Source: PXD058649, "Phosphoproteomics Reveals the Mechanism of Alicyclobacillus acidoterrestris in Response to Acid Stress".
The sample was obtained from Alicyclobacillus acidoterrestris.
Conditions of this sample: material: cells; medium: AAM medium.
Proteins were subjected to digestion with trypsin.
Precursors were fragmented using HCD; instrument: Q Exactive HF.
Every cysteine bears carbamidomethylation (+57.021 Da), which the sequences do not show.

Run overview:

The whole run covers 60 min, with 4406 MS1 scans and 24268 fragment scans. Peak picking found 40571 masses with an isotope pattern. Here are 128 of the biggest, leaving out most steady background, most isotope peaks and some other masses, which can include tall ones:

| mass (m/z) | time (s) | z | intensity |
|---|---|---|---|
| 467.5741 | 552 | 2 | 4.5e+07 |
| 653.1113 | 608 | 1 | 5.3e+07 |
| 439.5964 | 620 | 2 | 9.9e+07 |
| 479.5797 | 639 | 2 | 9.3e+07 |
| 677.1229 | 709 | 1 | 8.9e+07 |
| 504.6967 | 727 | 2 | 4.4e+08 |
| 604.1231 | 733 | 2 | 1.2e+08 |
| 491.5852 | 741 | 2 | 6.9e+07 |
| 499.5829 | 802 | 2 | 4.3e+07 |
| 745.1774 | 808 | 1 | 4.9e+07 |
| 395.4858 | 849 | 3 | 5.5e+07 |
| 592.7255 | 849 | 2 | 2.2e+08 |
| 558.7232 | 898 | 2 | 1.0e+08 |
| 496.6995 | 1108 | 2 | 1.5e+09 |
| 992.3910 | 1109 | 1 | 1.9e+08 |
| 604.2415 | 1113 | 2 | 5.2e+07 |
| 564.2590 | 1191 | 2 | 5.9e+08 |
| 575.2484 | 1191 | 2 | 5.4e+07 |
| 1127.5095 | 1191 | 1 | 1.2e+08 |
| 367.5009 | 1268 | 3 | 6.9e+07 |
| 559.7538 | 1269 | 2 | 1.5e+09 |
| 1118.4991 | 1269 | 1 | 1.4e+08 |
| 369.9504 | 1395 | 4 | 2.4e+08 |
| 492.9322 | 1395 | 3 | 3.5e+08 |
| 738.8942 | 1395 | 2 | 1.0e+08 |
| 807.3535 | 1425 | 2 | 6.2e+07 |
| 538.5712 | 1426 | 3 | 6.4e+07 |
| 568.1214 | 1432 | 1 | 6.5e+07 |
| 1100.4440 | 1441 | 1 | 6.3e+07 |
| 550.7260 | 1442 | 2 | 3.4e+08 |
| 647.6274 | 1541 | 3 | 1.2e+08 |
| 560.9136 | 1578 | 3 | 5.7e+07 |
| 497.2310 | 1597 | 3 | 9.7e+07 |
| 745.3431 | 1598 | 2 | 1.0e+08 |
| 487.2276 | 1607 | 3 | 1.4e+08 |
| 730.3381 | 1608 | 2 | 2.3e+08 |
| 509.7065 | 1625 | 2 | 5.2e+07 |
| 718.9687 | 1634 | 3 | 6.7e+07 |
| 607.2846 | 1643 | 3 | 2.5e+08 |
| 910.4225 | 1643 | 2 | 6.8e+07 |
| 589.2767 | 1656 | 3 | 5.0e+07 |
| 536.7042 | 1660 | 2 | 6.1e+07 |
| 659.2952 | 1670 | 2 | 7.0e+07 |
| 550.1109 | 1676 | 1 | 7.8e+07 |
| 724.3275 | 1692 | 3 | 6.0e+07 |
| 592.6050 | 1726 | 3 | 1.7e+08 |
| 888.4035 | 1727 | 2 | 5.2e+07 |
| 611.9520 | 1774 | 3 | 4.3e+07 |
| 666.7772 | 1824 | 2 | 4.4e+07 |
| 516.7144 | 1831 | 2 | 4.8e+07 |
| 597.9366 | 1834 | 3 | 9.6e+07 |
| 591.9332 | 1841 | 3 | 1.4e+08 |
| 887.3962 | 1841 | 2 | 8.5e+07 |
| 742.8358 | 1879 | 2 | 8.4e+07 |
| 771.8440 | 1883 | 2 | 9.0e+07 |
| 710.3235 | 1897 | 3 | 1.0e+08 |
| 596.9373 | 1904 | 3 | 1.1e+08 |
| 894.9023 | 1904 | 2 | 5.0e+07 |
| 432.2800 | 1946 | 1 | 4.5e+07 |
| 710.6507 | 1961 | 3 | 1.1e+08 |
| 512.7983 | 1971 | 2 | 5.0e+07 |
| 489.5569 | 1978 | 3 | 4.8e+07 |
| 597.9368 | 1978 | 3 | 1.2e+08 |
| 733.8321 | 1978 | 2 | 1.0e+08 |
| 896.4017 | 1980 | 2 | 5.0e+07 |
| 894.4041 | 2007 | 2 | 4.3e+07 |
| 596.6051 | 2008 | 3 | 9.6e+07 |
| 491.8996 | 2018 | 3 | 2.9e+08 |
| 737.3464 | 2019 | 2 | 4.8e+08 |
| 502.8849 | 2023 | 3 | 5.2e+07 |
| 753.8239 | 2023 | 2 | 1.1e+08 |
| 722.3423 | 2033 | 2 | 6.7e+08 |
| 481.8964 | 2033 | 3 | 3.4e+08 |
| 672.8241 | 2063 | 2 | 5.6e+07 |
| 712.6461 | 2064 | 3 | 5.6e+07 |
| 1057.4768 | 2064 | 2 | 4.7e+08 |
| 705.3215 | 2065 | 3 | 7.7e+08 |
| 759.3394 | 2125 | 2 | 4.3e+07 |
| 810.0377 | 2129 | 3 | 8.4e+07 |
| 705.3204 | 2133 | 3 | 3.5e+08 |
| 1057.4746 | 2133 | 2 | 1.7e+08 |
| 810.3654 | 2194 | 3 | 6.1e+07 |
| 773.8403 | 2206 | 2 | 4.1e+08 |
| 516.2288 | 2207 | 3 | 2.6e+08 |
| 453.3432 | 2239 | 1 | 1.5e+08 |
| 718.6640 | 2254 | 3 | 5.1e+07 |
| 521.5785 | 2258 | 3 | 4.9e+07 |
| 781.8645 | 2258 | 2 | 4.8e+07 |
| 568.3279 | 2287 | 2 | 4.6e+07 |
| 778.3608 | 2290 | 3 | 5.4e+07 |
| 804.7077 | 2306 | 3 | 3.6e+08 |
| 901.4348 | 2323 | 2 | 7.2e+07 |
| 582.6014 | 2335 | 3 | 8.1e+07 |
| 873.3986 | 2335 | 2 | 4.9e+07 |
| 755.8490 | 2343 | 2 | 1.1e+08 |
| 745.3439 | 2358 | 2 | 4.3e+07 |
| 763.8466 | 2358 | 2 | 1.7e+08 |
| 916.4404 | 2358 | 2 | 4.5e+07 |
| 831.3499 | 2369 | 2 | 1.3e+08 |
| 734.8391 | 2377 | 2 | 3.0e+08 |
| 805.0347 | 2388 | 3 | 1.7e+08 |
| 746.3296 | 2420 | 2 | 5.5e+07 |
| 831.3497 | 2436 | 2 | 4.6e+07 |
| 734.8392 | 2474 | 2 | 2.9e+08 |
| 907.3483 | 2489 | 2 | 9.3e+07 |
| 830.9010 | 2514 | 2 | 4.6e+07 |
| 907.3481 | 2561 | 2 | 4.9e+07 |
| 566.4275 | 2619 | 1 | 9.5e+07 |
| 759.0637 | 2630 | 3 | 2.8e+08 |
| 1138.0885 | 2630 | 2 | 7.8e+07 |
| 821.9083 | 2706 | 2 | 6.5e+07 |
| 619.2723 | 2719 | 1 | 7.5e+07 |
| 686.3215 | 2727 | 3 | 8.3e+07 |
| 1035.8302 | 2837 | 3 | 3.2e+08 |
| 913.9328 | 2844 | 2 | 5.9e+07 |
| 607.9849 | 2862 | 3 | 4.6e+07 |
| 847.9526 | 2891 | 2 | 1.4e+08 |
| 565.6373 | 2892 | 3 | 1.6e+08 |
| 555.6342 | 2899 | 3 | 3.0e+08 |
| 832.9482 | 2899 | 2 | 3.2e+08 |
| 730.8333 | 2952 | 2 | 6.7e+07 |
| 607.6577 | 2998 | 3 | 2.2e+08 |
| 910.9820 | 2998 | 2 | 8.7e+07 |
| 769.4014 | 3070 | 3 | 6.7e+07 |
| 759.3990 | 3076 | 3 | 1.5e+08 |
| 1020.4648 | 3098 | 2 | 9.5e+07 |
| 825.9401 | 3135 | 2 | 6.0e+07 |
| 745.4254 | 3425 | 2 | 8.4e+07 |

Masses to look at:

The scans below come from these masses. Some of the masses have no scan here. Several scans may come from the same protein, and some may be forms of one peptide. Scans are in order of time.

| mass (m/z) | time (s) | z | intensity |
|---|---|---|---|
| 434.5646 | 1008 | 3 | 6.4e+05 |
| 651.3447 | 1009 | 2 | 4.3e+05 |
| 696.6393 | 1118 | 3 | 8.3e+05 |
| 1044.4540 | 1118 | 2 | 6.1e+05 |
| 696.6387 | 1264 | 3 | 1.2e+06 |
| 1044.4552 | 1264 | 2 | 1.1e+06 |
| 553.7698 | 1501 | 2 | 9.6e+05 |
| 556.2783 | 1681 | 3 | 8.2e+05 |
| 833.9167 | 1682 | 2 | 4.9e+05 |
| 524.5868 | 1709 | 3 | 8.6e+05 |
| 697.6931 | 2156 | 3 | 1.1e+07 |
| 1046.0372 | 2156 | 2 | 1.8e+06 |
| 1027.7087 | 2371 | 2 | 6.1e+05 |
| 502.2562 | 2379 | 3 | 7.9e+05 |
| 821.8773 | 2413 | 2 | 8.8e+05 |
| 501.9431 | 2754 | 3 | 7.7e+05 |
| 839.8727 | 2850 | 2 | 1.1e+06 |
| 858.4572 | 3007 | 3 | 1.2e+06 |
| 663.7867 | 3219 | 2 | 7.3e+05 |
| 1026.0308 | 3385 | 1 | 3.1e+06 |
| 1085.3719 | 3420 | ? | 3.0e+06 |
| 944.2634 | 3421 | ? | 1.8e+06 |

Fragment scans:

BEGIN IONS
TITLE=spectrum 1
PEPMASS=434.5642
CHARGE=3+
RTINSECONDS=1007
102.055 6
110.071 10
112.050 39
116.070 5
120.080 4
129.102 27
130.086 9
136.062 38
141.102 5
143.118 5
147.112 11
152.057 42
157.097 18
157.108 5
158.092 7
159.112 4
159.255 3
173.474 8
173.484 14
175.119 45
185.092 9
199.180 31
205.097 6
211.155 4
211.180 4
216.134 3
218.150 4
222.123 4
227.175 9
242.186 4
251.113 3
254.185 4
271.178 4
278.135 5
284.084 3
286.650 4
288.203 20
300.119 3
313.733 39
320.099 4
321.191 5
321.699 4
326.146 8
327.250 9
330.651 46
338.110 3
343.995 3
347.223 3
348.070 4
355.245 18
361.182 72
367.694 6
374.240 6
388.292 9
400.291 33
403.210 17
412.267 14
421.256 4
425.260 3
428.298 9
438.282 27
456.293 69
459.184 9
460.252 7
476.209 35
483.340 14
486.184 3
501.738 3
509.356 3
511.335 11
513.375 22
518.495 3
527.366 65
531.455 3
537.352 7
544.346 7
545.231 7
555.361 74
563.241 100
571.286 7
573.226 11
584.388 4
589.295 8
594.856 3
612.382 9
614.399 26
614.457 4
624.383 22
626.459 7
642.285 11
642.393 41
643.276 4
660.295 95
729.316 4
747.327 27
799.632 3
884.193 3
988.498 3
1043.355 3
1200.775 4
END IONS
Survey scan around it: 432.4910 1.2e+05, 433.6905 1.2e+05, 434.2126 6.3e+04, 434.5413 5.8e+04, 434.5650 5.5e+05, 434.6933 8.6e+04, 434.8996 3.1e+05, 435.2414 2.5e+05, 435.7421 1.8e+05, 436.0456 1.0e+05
Rank 1: RVVTVSPSN[+0.9840]GER (confidence 0.99)
Protein: Cysteine synthase (cysK, A0A9E6ZHN1)
What each peak is: 563.241 is y5; 660.295 is y6; 555.361 is b5; 361.182 is y3; 456.293 is b4; 527.366 is a5; 330.651 is y6++; 175.119 is y1; 642.393 is b6; 476.209 is y4; 438.282 is b4-H2O; 747.327 is y7; 614.399 is a6; 624.383 is b6-H2O; 355.245 is b3; 157.097 is int. SP-CO; 642.285 is y6-H2O; 185.092 is int. SP; 327.250 is a3; 428.298 is a4; 459.184 is y4-NH3; 537.352 is b5-H2O; 545.231 is y5-H2O; 158.092 is y1-NH3; 102.055 is E immonium; 157.108 is y1-H2O; 120.080 is b2-NH3++; 321.699 is b6++; 729.316 is y7-H2O; 486.184 is int. PSN[+0.9840]GE; 300.119 is int. PSN[+0.9840]

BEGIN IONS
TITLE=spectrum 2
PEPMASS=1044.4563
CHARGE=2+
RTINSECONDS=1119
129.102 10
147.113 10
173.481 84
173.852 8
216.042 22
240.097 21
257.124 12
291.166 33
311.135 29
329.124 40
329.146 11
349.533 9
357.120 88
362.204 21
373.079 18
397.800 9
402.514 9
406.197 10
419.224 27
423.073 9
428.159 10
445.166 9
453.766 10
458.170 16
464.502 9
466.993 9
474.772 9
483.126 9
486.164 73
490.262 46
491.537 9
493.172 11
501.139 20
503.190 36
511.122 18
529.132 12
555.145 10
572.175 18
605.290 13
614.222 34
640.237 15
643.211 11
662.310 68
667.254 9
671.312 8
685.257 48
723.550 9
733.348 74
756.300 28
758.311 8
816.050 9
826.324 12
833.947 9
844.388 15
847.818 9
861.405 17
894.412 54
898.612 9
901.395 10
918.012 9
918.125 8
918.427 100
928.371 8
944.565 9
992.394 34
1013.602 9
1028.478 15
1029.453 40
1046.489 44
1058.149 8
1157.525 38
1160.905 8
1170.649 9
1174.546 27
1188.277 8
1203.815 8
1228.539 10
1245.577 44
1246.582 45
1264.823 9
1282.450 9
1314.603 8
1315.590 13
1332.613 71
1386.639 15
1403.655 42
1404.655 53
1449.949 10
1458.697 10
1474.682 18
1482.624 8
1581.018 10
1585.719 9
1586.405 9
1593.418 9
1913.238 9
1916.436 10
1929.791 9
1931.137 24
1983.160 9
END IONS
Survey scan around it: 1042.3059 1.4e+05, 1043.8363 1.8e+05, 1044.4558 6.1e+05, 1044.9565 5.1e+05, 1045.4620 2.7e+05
Rank 1: LY[+79.9663]EQAASAQQGQAGDAGAGSK (confidence 0.99)
Protein: Chaperone protein DnaK (dnaK, T0DMN4)
What each peak is: 918.427 is y11; 357.120 is b2; 733.348 is y9; 486.164 is b3; 1332.613 is y15; 662.310 is y8; 1404.655 is y16 iso1; 685.257 is b5; 490.262 is y6; 1246.582 is y14 iso1; 1245.577 is y14; 1046.489 is y12; 1403.655 is y16; 329.124 is a2; 1029.453 is y12-NH3; 1157.525 is y13-NH3; 614.222 is b4; 291.166 is y3; 311.135 is int. EQA-H2O; 756.300 is b6; 419.224 is y5; 1174.546 is y13; 216.042 is Y(ph) immonium; 362.204 is y4; 501.139 is int. Y[+79.9663]EQ; 1474.682 is y17; 572.175 is int. Y[+79.9663]EQA; 373.079 is int. Y[+79.9663]E; 861.405 is y10; 458.170 is a3; 1028.478 is y12-H2O; 605.290 is y7; 1315.590 is y15-NH3; 257.124 is int. QQ; 329.146 is int. EQA; 147.113 is y1; 129.102 is y1-H2O; 901.395 is y11-NH3; 667.254 is b5-H2O; 483.126 is int. Y[+79.9663]EQ-H2O; 1585.719 is y18-NH3; 1314.603 is y15-H2O

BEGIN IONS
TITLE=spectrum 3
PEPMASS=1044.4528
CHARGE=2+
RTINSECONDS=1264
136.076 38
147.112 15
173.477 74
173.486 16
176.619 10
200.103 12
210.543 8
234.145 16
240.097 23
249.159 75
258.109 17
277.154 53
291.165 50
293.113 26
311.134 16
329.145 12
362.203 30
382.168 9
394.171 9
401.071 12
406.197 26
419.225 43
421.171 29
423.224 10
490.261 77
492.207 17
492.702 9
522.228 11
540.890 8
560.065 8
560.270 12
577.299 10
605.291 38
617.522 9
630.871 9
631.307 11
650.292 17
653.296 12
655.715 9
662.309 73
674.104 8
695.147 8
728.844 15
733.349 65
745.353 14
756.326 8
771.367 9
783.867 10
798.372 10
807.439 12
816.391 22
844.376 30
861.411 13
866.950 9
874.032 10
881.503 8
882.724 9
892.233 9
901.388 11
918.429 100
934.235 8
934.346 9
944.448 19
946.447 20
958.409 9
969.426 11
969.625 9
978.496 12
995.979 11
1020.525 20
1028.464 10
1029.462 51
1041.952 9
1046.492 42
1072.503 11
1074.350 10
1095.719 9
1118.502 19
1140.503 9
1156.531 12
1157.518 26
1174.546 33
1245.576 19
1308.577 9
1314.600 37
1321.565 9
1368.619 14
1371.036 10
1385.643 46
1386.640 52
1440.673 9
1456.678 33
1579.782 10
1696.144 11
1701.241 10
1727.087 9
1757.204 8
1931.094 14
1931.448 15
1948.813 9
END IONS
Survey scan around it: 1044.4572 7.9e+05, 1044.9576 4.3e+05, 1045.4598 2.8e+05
The same precursor as scan 2, but 2 min later. A modification may sit on another residue here, which would move the fragments between the two sites. Recurring here: that scan's y6, y8, y9, y10, y11, y12, y13 and y14.
Rank 1: LYEQAAS[+79.9663]AQQGQAGDAGAGSK (confidence 0.99)
Protein: Chaperone protein DnaK (dnaK, T0DMN4)
What each peak is: 918.429 is y11; 490.261 is y6; 249.159 is a2; 662.309 is y8; 733.349 is y9; 277.154 is b2; 1386.640 is b14-H3PO4 iso1; 1029.462 is y12-NH3; 291.165 is y3; 1385.643 is b14-H3PO4; 419.225 is y5; 1046.492 is y12; 136.076 is Y immonium; 605.291 is b5; 1314.600 is y15-H3PO4; 1174.546 is y13; 1456.678 is y17-H3PO4; 844.376 is y10-NH3; 362.203 is y4; 421.171 is int. YEQ; 293.113 is int. YE; 406.197 is b3; 1157.518 is y13-NH3; 240.097 is int. EQ-H2O; 816.391 is b8-H3PO4; 944.448 is b9-H3PO4; 1245.576 is y14; 258.109 is int. EQ; 492.207 is int. YEQA; 311.134 is int. EQA-H2O; 234.145 is y2; 147.112 is y1; 728.844 is y17-H3PO4++; 745.353 is b7-H3PO4; 861.411 is y10; 329.145 is int. EQA; 1156.531 is y13-H2O; 200.103 is int. QA; 1072.503 is b10-H3PO4; 577.299 is a5; 1028.464 is y12-H2O

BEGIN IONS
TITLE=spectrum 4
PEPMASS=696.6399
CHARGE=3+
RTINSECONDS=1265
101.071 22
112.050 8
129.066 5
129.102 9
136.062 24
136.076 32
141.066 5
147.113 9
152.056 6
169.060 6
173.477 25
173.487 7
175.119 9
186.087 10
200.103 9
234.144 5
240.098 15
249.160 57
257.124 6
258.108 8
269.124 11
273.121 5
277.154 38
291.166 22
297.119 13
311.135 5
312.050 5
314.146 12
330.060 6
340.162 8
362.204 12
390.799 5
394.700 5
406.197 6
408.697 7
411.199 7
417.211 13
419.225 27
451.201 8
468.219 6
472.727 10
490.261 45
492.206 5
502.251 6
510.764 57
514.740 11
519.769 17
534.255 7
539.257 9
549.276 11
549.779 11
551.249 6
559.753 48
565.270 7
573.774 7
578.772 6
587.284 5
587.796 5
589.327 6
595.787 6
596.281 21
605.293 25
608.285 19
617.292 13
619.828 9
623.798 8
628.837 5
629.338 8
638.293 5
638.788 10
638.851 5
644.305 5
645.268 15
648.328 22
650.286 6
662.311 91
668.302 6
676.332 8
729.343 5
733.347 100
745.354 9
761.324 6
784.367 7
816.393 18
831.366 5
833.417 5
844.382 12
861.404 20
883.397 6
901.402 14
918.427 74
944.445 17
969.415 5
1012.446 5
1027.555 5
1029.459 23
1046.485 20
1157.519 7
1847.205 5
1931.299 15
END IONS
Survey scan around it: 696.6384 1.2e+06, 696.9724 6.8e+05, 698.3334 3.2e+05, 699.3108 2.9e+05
The same neutral mass as scan 2, at another charge, but 2 min later. A modification may sit on another residue here, which would move the fragments between the two sites. Recurring here: scan 2's y4, y5, y6, y8, y9, y10, y11 and y12.
Rank 1: LYEQAAS[+79.9663]AQQGQAGDAGAGSK (confidence 0.99)
Protein: Chaperone protein DnaK (dnaK, T0DMN4)
What each peak is: 733.347 is y9; 662.311 is y8; 918.427 is y11; 249.160 is a2; 490.261 is y6; 277.154 is b2; 136.076 is Y immonium; 419.225 is y5; 605.293 is b5; 1029.459 is y12-NH3; 101.071 is Q immonium; 291.166 is y3; 861.404 is y10; 1046.485 is y12; 816.393 is b8-H3PO4; 944.445 is b9-H3PO4; 240.098 is int. EQ-H2O; 901.402 is y11-NH3; 314.146 is int. QQG; 362.204 is y4; 844.382 is y10-NH3; 514.740 is y12-H2O++; 186.087 is int. QG; 745.354 is b7-H3PO4; 129.102 is y1-H2O; 147.113 is y1; 200.103 is int. QA; 676.332 is b6; 451.201 is y11-NH3++; 258.108 is int. EQ; 1157.519 is y13-NH3; 534.255 is b4; 257.124 is int. QQ; 406.197 is b3; 578.772 is y13-H2O++; 644.305 is y8-H2O; 273.121 is int. GAGS; 492.206 is int. YEQA; 234.144 is y2; 587.284 is b5-H2O; 129.066 is int. AG

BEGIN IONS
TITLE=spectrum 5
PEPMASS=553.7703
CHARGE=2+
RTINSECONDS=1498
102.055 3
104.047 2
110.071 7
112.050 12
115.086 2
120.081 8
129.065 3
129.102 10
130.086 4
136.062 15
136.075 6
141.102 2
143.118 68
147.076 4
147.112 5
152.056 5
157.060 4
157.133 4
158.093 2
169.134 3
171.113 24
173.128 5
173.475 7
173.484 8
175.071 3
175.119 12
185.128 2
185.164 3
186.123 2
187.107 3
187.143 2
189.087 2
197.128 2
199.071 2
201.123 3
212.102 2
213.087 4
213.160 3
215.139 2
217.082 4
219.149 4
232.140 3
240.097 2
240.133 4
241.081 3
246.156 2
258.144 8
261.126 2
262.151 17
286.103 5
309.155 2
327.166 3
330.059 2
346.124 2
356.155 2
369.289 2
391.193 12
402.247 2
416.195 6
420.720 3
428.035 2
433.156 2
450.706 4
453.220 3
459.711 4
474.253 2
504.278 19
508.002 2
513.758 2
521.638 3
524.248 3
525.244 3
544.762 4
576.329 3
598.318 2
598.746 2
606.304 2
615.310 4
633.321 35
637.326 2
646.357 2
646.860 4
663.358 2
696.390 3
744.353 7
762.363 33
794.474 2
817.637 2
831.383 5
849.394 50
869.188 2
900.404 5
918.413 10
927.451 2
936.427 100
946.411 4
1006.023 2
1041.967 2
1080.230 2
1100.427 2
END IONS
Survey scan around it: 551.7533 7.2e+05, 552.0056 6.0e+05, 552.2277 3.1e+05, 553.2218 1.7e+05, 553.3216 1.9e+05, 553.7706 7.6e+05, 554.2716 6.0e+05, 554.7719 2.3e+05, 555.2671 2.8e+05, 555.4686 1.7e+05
Rank 1: GLSSEELESR (confidence 0.99)
Protein: Large ribosomal subunit protein uL29 (rpmC, T0D2W3)
What each peak is: 936.427 is y8; 143.118 is a2; 849.394 is y7; 633.321 is y5; 762.363 is y6; 171.113 is b2; 504.278 is y4; 262.151 is y2; 391.193 is y3; 175.119 is y1; 918.413 is y8-H2O; 258.144 is b3; 744.353 is y6-H2O; 416.195 is y7-H2O++; 831.383 is y7-H2O; 173.128 is int. LS-CO; 615.310 is y5-H2O; 217.082 is int. SE; 147.076 is int. SS-CO; 157.060 is int. SS-H2O; 459.711 is y8-H2O++; 240.133 is b3-H2O; 544.762 is p-H2O++; 175.071 is int. SS; 102.055 is E immonium; 327.166 is b4-H2O; 201.123 is int. LS; 199.071 is int. SE-H2O; 346.124 is int. SEE; 189.087 is int. SE-CO; 158.093 is y1-NH3; 433.156 is int. SSEE

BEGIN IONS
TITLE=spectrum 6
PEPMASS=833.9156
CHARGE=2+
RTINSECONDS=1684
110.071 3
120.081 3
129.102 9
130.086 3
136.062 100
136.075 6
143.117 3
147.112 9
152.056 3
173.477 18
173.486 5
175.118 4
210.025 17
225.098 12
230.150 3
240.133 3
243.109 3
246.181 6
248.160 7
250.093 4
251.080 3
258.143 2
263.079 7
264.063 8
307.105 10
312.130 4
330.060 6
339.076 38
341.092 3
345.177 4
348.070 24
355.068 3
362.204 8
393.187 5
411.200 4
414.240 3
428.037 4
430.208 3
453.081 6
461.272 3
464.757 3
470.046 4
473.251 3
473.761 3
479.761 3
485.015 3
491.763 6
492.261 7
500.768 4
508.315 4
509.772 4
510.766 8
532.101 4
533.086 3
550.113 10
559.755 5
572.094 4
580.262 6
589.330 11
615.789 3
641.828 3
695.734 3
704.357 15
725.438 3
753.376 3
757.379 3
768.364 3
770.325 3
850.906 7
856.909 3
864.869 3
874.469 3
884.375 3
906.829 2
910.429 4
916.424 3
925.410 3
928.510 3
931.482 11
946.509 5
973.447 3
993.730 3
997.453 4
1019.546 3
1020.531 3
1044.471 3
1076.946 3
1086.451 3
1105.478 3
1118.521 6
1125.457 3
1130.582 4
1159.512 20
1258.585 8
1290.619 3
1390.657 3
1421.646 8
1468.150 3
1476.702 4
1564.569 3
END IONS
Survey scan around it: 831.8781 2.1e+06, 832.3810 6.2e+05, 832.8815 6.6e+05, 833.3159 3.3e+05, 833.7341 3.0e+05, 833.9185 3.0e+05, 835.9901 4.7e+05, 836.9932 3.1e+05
Rank 1: LRNMTGANDADVYVK (confidence 0.90)
Protein: Cysteine synthase (cysK, A0A9E6ZHN1)
What each peak is: 1159.512 is b11; 147.112 is y1; 129.102 is y1-H2O; 1258.585 is b12; 1421.646 is b13; 136.075 is Y immonium; 580.262 is b11++; 246.181 is y2; 508.315 is y4; 130.086 is y1-NH3; 973.447 is b9; 768.364 is y14-H2O++

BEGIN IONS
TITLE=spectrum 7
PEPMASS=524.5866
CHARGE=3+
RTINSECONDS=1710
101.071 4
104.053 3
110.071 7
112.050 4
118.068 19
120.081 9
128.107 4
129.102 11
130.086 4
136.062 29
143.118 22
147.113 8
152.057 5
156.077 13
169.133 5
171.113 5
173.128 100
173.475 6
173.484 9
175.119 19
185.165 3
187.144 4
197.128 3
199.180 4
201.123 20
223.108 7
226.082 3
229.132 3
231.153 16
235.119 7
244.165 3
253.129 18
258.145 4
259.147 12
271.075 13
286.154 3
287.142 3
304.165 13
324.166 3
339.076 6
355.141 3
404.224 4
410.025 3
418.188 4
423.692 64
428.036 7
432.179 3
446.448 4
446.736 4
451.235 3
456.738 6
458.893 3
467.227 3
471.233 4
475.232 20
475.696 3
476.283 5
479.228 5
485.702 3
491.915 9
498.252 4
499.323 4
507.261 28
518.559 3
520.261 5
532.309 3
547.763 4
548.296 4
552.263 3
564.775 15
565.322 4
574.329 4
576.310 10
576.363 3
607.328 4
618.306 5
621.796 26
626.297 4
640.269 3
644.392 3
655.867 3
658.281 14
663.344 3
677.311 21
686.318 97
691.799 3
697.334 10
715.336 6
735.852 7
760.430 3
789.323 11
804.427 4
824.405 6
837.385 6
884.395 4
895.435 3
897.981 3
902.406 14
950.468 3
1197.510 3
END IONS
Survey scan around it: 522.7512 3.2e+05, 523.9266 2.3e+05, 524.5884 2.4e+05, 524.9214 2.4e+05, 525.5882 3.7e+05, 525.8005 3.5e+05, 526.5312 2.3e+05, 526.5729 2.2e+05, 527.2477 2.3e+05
Rank 1: TVENDTAFEYARR (confidence 0.99)
Protein: Cysteine synthase (cysK, A0A9E6ZHN1)
What each peak is: 173.128 is a2; 686.318 is y11++; 507.261 is y8++; 621.796 is y10++; 677.311 is y11-H2O++; 201.123 is b2; 175.119 is y1; 564.775 is y9++; 120.081 is F immonium; 735.852 is y12++; 456.738 is y7++; 824.405 is y6-NH3; 565.322 is y4; 548.296 is y4-NH3; 498.252 is y8-H2O++; 895.435 is y7-NH3

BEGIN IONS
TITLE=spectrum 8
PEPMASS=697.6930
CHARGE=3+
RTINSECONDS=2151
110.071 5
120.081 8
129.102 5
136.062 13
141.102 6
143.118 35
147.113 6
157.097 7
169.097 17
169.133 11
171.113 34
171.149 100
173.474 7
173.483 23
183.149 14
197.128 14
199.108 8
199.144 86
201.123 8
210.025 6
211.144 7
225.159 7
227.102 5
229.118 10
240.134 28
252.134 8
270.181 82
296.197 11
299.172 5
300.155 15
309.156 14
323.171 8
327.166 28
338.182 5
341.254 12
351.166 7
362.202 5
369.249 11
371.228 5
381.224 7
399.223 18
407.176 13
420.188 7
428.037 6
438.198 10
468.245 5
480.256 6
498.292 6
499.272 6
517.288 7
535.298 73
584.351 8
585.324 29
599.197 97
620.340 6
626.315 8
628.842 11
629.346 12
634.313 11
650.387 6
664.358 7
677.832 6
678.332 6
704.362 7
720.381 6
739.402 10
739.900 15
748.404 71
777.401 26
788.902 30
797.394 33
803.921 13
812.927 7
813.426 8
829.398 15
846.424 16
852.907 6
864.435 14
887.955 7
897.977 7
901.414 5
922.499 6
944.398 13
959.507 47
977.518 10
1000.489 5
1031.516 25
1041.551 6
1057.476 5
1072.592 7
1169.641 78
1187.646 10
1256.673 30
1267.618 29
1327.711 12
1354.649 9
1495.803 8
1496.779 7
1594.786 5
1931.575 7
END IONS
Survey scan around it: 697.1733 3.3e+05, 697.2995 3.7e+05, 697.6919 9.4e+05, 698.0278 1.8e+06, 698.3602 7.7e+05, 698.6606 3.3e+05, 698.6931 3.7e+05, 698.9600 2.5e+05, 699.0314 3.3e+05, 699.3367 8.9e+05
Rank 1: VVAVEPAASPILS[+79.9663]GGQPGPHK (confidence 0.99)
Protein: Cysteine synthase (cysK, A0A9E6ZHN1)
What each peak is: 171.149 is a2; 199.144 is b2; 270.181 is b3; 1169.641 is y12-H3PO4; 535.298 is y5; 748.404 is y16-H3PO4++; 959.507 is y10-H3PO4; 143.118 is int. VA-CO; 171.113 is int. VA; 797.394 is y16++; 1256.673 is y13-H3PO4; 585.324 is y12-H3PO4++; 1267.618 is y12; 327.166 is int. PAAS; 240.134 is int. PAA; 777.401 is y8; 399.223 is int. VAVE; 169.097 is int. PA; 846.424 is y9-H3PO4; 300.155 is int. AVE; 183.149 is int. PI-CO; 944.398 is y9; 341.254 is a4; 1327.711 is y14-H3PO4; 629.346 is y13-H3PO4++ iso1; 634.313 is y12++; 628.842 is y13-H3PO4++; 369.249 is b4; 229.118 is int. VE; 1354.649 is y13; 252.134 is int. PGP; 1495.803 is y16-H3PO4; 813.426 is y17-H3PO4++ iso1; 199.108 is int. EP-CO; 201.123 is int. VE-CO; 664.358 is y14-H3PO4++; 897.977 is y19-H3PO4++; 381.224 is y3; 1072.592 is y11-H3PO4; 812.927 is y17-H3PO4++; 211.144 is int. PI; 147.113 is y1; 498.292 is b5; 678.332 is y13++ iso1; 852.907 is y17-H2O++; 480.256 is y10-H3PO4++; 677.832 is y13++; 720.381 is y7; 141.102 is int. PA-CO; 227.102 is int. EP; 110.071 is H immonium; 129.102 is y1-H2O; 1057.476 is y10

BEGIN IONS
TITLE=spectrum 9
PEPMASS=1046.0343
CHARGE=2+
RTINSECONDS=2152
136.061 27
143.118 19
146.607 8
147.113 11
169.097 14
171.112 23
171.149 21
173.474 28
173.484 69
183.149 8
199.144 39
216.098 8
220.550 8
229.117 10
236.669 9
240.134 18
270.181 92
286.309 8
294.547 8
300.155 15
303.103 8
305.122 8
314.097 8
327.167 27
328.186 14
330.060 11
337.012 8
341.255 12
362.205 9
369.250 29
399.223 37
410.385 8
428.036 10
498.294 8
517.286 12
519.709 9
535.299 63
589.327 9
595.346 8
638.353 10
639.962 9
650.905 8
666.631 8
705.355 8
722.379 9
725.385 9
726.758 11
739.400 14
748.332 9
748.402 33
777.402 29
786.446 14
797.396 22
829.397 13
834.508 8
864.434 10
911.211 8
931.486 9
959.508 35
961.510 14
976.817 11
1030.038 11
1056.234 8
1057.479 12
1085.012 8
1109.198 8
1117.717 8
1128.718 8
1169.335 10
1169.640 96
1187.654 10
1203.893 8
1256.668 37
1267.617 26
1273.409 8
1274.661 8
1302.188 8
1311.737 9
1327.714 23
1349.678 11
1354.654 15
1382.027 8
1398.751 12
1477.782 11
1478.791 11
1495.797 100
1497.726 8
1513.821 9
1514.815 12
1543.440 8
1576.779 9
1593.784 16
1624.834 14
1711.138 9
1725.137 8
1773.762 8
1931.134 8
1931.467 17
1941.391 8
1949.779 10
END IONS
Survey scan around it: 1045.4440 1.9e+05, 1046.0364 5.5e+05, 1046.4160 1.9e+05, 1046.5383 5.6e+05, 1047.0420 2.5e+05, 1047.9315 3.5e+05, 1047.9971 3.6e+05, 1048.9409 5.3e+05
Same neutral mass as scan 8, at another charge and at about the same time. The peaks in common include scan 8's b5, y1, y5, y8, y10, y12, y13 and y16++.
Rank 1: VVAVEPAASPILS[+79.9663]GGQPGPHK (confidence 0.99)
Protein: Cysteine synthase (cysK, A0A9E6ZHN1)
What each peak is: 1495.797 is y16-H3PO4; 1169.640 is y12-H3PO4; 270.181 is b3; 535.299 is y5; 199.144 is b2; 1256.668 is y13-H3PO4; 399.223 is int. VAVE; 959.508 is y10-H3PO4; 748.402 is y16-H3PO4++; 369.250 is b4; 777.402 is y8; 327.167 is int. PAAS; 1267.617 is y12; 1327.714 is y14-H3PO4; 171.112 is int. VA; 797.396 is y16++; 171.149 is a2; 143.118 is int. VA-CO; 240.134 is int. PAA; 1593.784 is y16; 1354.654 is y13; 300.155 is int. AVE; 169.097 is int. PA; 1624.834 is y17-H3PO4; 1398.751 is y15-H3PO4; 1057.479 is y10; 341.255 is a4; 147.113 is y1; 229.117 is int. VE; 498.294 is b5; 595.346 is b6

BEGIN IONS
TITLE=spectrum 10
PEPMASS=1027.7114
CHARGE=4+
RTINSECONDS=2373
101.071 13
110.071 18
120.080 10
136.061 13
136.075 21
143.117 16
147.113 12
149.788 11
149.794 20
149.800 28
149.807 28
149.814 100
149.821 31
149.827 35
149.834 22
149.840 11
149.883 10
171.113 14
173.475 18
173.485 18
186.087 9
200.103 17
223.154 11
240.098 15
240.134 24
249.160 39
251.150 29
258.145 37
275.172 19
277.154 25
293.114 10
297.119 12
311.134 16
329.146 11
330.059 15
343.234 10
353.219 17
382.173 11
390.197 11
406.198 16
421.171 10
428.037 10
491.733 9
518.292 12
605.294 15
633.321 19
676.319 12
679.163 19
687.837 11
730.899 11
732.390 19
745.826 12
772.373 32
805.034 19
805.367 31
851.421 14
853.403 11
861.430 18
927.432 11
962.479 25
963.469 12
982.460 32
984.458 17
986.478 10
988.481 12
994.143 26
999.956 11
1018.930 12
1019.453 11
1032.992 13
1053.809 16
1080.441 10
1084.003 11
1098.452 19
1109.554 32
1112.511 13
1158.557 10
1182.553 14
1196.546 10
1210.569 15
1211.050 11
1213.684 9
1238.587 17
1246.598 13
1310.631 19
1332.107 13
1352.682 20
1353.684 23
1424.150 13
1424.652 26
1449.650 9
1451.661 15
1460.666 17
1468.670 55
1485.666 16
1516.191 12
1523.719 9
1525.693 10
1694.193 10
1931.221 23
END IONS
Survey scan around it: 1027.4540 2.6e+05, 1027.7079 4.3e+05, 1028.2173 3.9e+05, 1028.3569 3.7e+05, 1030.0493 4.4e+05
Rank 1: LYEQAASAQQGQAGDAGAGS[+79.9663]KADDNVVDAEFTEVDKDQK with an M+1 precursor (confidence 0.90) or LYEQAAS[+79.9663]AQQGQAGDAGAGSKADDNVVDAEFTEVDKDQK with an M+1 precursor (confidence 0.10)
Protein: Chaperone protein DnaK (dnaK, T0DMN4)
What each peak is, taking the likeliest candidate: 249.160 is a2; 258.145 is y2-NH3; 1109.554 is y9; 1424.652 is y12; 962.479 is y8; 277.154 is b2; 136.075 is Y immonium; 633.321 is y5; 275.172 is y2; 732.390 is y6; 861.430 is y7; 1238.587 is y10; 200.103 is int. AGA; 406.198 is b3; 311.134 is int. EQA-H2O; 605.294 is b5; 1210.569 is y23-H3PO4++; 101.071 is Q immonium; 1332.107 is y26-H3PO4++; 147.113 is y1; 518.292 is y4; 390.197 is y3; 1019.453 is y18++; 329.146 is int. EQA; 421.171 is int. YEQ; 120.080 is F immonium; 1523.719 is y13; 186.087 is int. GAG

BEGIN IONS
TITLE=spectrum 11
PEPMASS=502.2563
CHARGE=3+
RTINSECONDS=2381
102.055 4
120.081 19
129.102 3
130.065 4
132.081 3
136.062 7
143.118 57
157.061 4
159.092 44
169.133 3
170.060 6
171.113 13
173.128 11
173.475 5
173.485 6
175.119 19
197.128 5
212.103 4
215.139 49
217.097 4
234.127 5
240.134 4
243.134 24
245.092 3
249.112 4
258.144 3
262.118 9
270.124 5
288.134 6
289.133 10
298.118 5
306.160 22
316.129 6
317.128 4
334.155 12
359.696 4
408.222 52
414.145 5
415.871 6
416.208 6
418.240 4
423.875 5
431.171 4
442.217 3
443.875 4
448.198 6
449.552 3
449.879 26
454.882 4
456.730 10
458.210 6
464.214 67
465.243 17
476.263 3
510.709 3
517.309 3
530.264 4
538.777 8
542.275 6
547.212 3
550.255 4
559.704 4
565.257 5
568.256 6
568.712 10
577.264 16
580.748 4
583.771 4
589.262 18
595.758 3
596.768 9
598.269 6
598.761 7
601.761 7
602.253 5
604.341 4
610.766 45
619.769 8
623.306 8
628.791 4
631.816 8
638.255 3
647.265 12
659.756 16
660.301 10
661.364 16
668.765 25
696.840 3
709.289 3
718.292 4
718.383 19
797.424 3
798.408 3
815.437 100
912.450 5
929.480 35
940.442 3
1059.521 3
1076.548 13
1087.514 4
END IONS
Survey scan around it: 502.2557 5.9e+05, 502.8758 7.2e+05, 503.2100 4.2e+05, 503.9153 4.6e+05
Rank 1: LEWFNPGGSVKDR (confidence 0.99)
Protein: Cysteine synthase (cysK, A0A9E6ZHN1)
What each peak is: 815.437 is y8; 408.222 is y8++; 215.139 is a2; 159.092 is W immonium; 929.480 is y9; 243.134 is b2; 306.160 is int. WF-CO; 175.119 is y1; 718.383 is y7; 120.081 is F immonium; 465.243 is y9++; 661.364 is y6; 1076.548 is y10; 334.155 is int. WF; 456.730 is y9-NH3++; 262.118 is int. FN; 623.306 is y11-NH3++; 538.777 is y10++; 631.816 is y11++; 288.134 is int. EW-CO; 448.198 is int. WFN; 316.129 is int. EW; 912.450 is y9-NH3; 298.118 is int. EW-H2O; 359.696 is y7++; 418.240 is y3; 102.055 is E immonium; 604.341 is y5; 212.103 is int. NP; 1087.514 is b10; 530.264 is y10-NH3++; 798.408 is y8-NH3; 797.424 is y8-H2O; 517.309 is y4; 1059.521 is y10-NH3

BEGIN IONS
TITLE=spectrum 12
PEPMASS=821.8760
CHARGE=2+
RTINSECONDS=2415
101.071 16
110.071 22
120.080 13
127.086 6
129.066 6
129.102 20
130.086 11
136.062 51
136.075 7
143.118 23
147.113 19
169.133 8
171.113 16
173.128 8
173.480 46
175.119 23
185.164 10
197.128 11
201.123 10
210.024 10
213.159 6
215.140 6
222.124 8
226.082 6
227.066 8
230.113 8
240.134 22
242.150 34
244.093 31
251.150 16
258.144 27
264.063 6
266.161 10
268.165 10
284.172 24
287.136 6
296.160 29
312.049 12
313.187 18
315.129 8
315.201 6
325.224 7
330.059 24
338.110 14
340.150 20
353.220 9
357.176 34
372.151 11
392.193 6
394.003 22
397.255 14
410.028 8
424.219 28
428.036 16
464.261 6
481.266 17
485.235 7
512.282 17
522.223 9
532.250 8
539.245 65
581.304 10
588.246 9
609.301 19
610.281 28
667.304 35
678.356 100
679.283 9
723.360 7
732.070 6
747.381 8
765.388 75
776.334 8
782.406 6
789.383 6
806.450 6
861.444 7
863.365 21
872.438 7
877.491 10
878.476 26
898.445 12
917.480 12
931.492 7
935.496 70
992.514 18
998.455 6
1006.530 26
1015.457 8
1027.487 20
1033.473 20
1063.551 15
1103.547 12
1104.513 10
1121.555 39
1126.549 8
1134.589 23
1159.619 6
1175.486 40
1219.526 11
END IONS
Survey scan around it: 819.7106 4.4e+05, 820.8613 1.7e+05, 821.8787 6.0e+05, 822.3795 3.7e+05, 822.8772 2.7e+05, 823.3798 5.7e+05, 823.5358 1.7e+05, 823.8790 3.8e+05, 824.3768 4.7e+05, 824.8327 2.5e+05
Rank 1: [-17.0265]-QALQDAGLSPS[+79.9663]DIHK (confidence 0.99)
Protein: Chaperone protein DnaK (dnaK, T0DMN4)
What each peak is: 678.356 is y6-H3PO4; 765.388 is y7-H3PO4; 935.496 is y9-H3PO4; 539.245 is b5; 1121.555 is y11-H3PO4; 667.304 is b7; 357.176 is int. LQD; 242.150 is int. LQ; 244.093 is int. QD; 296.160 is b3; 610.281 is b6; 424.219 is b4; 258.144 is int. GLS; 1006.530 is y10-H3PO4; 878.476 is y8-H3PO4; 284.172 is y2; 143.118 is int. GL-CO; 110.071 is H immonium; 240.134 is int. GLS-H2O; 863.365 is y7; 1033.473 is y9; 129.102 is y1-H2O; 147.113 is y1; 313.187 is int. ALQ; 512.282 is y4; 101.071 is Q immonium; 251.150 is int. IH; 171.113 is int. GL; 397.255 is y3; 372.151 is int. QDAG; 1219.526 is y11; 130.086 is y1-NH3; 1104.513 is y10; 268.165 is a3; 581.304 is y5-H3PO4; 201.123 is int. LS; 266.161 is y2-H2O; 522.223 is b5-NH3; 679.283 is y5; 776.334 is y6; 173.128 is int. LS-CO; 315.129 is int. QDA; 1015.457 is y9-H2O; 129.066 is int. AG

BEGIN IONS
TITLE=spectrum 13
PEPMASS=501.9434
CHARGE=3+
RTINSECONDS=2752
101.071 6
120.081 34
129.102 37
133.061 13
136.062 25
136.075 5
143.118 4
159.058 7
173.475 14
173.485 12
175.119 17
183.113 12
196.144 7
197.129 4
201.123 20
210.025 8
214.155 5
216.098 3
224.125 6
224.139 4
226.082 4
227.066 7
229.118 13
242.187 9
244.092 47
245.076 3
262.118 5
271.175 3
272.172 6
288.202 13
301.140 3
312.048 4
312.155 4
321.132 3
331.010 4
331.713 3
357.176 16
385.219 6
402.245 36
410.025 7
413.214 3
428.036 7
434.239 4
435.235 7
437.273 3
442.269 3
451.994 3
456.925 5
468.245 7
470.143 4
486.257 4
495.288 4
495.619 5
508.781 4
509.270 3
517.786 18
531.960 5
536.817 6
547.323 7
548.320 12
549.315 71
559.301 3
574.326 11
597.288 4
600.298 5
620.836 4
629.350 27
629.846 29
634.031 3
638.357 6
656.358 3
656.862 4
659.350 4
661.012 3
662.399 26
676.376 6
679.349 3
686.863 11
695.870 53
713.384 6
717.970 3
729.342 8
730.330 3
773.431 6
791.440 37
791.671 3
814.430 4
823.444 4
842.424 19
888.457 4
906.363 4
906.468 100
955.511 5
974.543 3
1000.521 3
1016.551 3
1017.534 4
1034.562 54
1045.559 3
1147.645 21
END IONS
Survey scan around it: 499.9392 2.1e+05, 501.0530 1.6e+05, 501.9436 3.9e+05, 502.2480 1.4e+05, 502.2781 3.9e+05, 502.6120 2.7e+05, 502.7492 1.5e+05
Rank 1: IDQLKDELFNLR (confidence 0.99)
Protein: Large ribosomal subunit protein uL29 (rpmC, T0D2W3)
What each peak is: 906.468 is y7; 549.315 is y4; 1034.562 is y8; 695.870 is y11++; 244.092 is int. DQ; 791.440 is y6; 402.245 is y3; 120.081 is F immonium; 629.846 is y10-NH3++; 629.350 is y10-H2O++; 662.399 is y5; 1147.645 is y9; 201.123 is a2; 842.424 is b7; 517.786 is y8++; 175.119 is y1; 357.176 is b3; 288.202 is y2; 229.118 is b2; 686.863 is y11-H2O++; 574.326 is y9++; 242.187 is int. LK; 227.066 is int. DE-H2O; 385.219 is y3-NH3; 101.071 is Q immonium; 713.384 is b6; 773.431 is y6-H2O; 638.357 is y10++; 600.298 is b10-NH3++; 955.511 is b8; 262.118 is int. FN; 814.430 is a7; 486.257 is int. LKDE; 508.781 is y8-H2O++; 1017.534 is y8-NH3; 888.457 is y7-H2O; 245.076 is int. DE; 1016.551 is y8-H2O; 216.098 is int. DQ-CO; 271.175 is y2-NH3; 509.270 is y8-NH3++

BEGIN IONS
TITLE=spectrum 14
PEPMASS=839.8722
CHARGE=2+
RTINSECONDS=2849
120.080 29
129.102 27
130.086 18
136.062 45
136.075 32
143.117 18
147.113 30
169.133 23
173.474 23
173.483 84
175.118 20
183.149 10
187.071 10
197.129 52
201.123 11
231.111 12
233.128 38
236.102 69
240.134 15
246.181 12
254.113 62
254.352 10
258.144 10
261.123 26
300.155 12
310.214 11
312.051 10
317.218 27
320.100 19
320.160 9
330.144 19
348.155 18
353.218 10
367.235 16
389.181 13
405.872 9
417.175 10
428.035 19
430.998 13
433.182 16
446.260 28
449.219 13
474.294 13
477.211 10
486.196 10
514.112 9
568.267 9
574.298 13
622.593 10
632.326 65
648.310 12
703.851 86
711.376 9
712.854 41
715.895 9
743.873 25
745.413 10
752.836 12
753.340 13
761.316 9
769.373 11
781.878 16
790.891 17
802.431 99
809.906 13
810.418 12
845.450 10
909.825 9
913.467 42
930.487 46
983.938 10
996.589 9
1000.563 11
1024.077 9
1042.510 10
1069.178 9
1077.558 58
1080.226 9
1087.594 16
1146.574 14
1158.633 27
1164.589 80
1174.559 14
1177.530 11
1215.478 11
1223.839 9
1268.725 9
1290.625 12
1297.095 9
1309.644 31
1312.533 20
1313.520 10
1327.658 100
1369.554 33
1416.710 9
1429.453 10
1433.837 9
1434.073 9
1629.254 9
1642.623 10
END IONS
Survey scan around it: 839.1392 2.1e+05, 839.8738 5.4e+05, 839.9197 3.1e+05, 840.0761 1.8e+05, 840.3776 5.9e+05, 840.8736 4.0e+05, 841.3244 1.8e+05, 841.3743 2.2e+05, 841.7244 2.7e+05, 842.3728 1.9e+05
Rank 1: SS[+79.9663]PYSFQGLGEEGLK (confidence 0.90) or S[+79.9663]SPYSFQGLGEEGLK (confidence 0.10)
Protein: 3-deoxy-7-phosphoheptulonate synthase (aroF, T0BD05)
What each peak is, taking the likeliest candidate: 1327.658 is y12; 802.431 is y8; 703.851 is y13-H2O++; 1164.589 is y11; 632.326 is y6; 254.113 is b3-H3PO4; 1077.558 is y10; 930.487 is y9; 913.467 is y9-NH3; 712.854 is y13++; 233.128 is int. PY-CO; 136.075 is Y immonium; 1309.644 is y12-H2O; 147.113 is y1; 120.080 is F immonium; 446.260 is y4; 317.218 is y3; 129.102 is y1-H2O; 261.123 is int. PY; 330.144 is int. PYS-H2O; 130.086 is y1-NH3; 348.155 is int. PYS; 790.891 is p-H3PO4++; 1146.574 is y11-H2O; 300.155 is int. LGE; 1215.478 is b11-H2O; 187.071 is int. GE; 417.175 is b4-H3PO4; 745.413 is y7

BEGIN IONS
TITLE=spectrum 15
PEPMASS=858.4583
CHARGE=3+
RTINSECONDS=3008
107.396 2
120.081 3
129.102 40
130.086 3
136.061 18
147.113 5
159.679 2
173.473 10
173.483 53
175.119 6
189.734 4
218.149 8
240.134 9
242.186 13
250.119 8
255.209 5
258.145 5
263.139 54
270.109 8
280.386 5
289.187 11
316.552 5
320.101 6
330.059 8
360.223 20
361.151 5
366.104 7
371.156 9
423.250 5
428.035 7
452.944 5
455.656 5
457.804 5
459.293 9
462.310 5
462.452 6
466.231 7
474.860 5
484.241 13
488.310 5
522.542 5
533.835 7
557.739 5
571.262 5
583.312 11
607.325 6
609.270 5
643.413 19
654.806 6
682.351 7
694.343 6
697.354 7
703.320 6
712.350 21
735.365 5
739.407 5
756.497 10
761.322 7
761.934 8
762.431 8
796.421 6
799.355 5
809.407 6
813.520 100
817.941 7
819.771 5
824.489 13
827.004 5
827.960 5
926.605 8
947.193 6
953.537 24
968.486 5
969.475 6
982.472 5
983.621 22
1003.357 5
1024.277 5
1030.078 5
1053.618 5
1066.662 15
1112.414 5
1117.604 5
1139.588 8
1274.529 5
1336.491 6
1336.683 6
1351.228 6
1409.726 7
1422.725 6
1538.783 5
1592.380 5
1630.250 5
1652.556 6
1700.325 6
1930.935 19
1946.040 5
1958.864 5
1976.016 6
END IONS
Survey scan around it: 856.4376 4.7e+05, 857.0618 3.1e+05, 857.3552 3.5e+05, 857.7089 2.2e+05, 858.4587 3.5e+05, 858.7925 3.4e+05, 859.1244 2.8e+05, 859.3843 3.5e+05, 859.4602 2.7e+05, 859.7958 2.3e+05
Rank 1: LKPGDTIVEPTSGNT[+79.9663]GIGLALVAAAK (confidence 0.95)
Protein: Cysteine synthase (cysK, A0A9E6ZHN1)
What each peak is: 813.520 is y9; 129.102 is y1-H2O; 953.537 is b9; 983.621 is y11; 360.223 is y4; 1930.935 is b19; 643.413 is y7; 1066.662 is y12-H3PO4; 824.489 is b8; 242.186 is b2; 484.241 is int. PGDTI; 583.312 is int. PGDTIV; 289.187 is y3; 756.497 is y8; 371.156 is int. PGDT; 459.293 is y5; 762.431 is y17-H3PO4++ iso1; 926.605 is y10; 270.109 is int. PGD; 218.149 is y2; 761.934 is y17-H3PO4++; 533.835 is y12-H3PO4++; 1409.726 is b14; 1422.725 is y15; 1117.604 is y24-H3PO4++; 147.113 is y1; 130.086 is y1-NH3

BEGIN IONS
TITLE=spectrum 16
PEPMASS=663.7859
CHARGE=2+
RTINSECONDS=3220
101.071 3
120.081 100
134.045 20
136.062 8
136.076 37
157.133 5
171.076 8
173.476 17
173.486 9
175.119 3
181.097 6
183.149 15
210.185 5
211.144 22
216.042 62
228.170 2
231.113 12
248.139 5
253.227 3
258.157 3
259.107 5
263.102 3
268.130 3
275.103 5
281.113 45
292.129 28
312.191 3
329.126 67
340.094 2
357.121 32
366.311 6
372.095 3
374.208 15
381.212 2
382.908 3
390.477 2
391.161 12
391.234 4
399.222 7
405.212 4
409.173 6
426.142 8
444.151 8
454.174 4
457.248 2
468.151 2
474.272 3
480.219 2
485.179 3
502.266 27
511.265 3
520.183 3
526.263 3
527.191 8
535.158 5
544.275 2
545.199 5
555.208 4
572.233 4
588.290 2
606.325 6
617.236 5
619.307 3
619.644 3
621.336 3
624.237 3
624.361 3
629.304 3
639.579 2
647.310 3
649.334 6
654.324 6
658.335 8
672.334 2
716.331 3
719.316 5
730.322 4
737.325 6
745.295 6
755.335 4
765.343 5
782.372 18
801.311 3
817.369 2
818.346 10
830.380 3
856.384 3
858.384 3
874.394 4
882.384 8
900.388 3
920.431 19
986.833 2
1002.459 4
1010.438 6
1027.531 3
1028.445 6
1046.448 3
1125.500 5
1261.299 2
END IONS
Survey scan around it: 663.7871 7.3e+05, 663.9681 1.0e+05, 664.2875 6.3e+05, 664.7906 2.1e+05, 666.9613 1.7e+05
Rank 1: Y[+79.9663]LSTPLYQFD (confidence 0.99)
Protein: Cysteine synthase (cysK, A0A9E6ZHN1)
What each peak is: 120.081 is F immonium; 329.126 is a2; 216.042 is a1; 281.113 is y2; 136.076 is Y immonium; 357.121 is b2; 292.129 is int. YQ; 502.266 is int. PLYQ; 211.144 is int. PL; 134.045 is y1; 782.372 is y6; 183.149 is int. PL-CO; 374.208 is int. PLY; 391.161 is y3-H2O; 527.191 is b4-H2O; 426.142 is b3-H2O; 444.151 is b3; 399.222 is int. LSTP; 737.325 is b6-H2O; 649.334 is int. PLYQF; 409.173 is y3; 1028.445 is b8-H2O; 545.199 is b4; 765.343 is y6-NH3; 755.335 is b6; 572.233 is y4; 555.208 is y4-NH3; 405.212 is int. LYQ; 900.388 is b7-H2O; 101.071 is Q immonium; 1046.448 is b8; 263.102 is y2-H2O; 312.191 is int. TPL; 624.237 is b5-H2O

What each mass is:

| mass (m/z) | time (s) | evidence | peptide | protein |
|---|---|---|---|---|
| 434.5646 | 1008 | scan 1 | RVVTVSPSN[+0.9840]GER | cysK |
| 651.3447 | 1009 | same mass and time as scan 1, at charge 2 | RVVTVSPSN[+0.9840]GER | cysK |
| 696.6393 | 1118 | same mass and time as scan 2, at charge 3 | LY[+79.9663]EQAASAQQGQAGDAGAGSK | dnaK |
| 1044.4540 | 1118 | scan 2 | LY[+79.9663]EQAASAQQGQAGDAGAGSK | dnaK |
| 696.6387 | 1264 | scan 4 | LYEQAAS[+79.9663]AQQGQAGDAGAGSK | dnaK |
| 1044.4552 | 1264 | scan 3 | LYEQAAS[+79.9663]AQQGQAGDAGAGSK | dnaK |
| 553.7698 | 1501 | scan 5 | GLSSEELESR | rpmC |
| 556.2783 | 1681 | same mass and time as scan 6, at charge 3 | LRNMTGANDADVYVK | cysK |
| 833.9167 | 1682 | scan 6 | LRNMTGANDADVYVK | cysK |
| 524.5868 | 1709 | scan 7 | TVENDTAFEYARR | cysK |
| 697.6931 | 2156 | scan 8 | VVAVEPAASPILS[+79.9663]GGQPGPHK | cysK |
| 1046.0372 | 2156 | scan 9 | VVAVEPAASPILS[+79.9663]GGQPGPHK | cysK |
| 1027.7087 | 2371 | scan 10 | LYEQAASAQQGQAGDAGAGS[+79.9663]KADDNVVDAEFTEVDKDQK with an M+1 precursor (site uncertain) | dnaK |
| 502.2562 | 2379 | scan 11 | LEWFNPGGSVKDR | cysK |
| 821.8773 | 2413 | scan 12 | [-17.0265]-QALQDAGLSPS[+79.9663]DIHK | dnaK |
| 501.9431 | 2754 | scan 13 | IDQLKDELFNLR | rpmC |
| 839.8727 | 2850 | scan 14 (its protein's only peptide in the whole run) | SS[+79.9663]PYSFQGLGEEGLK (site uncertain) | aroF (rests on one peptide) |
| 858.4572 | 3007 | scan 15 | LKPGDTIVEPTSGNT[+79.9663]GIGLALVAAAK | cysK |
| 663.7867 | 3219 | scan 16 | Y[+79.9663]LSTPLYQFD | cysK |
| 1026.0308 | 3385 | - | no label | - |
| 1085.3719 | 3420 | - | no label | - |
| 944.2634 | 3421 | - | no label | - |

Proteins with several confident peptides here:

- Scans 1, 6, 7, 8, 9, 11, 15 and 16: 7 peptides of Cysteine synthase (cysK, A0A9E6ZHN1). These scans cover residues 21-48, 63-88, 200-220, 243-255 and 287-308 of its 308 residues.
- Scans 2, 3, 4, 10 and 12: 3 peptides of Chaperone protein DnaK (dnaK, T0DMN4). These scans cover residues 293-307 and 573-611 of its 611 residues.
- Scans 5 and 13: 2 peptides of Large ribosomal subunit protein uL29 (rpmC, T0D2W3). These scans cover residues 8-29 of its 65 residues.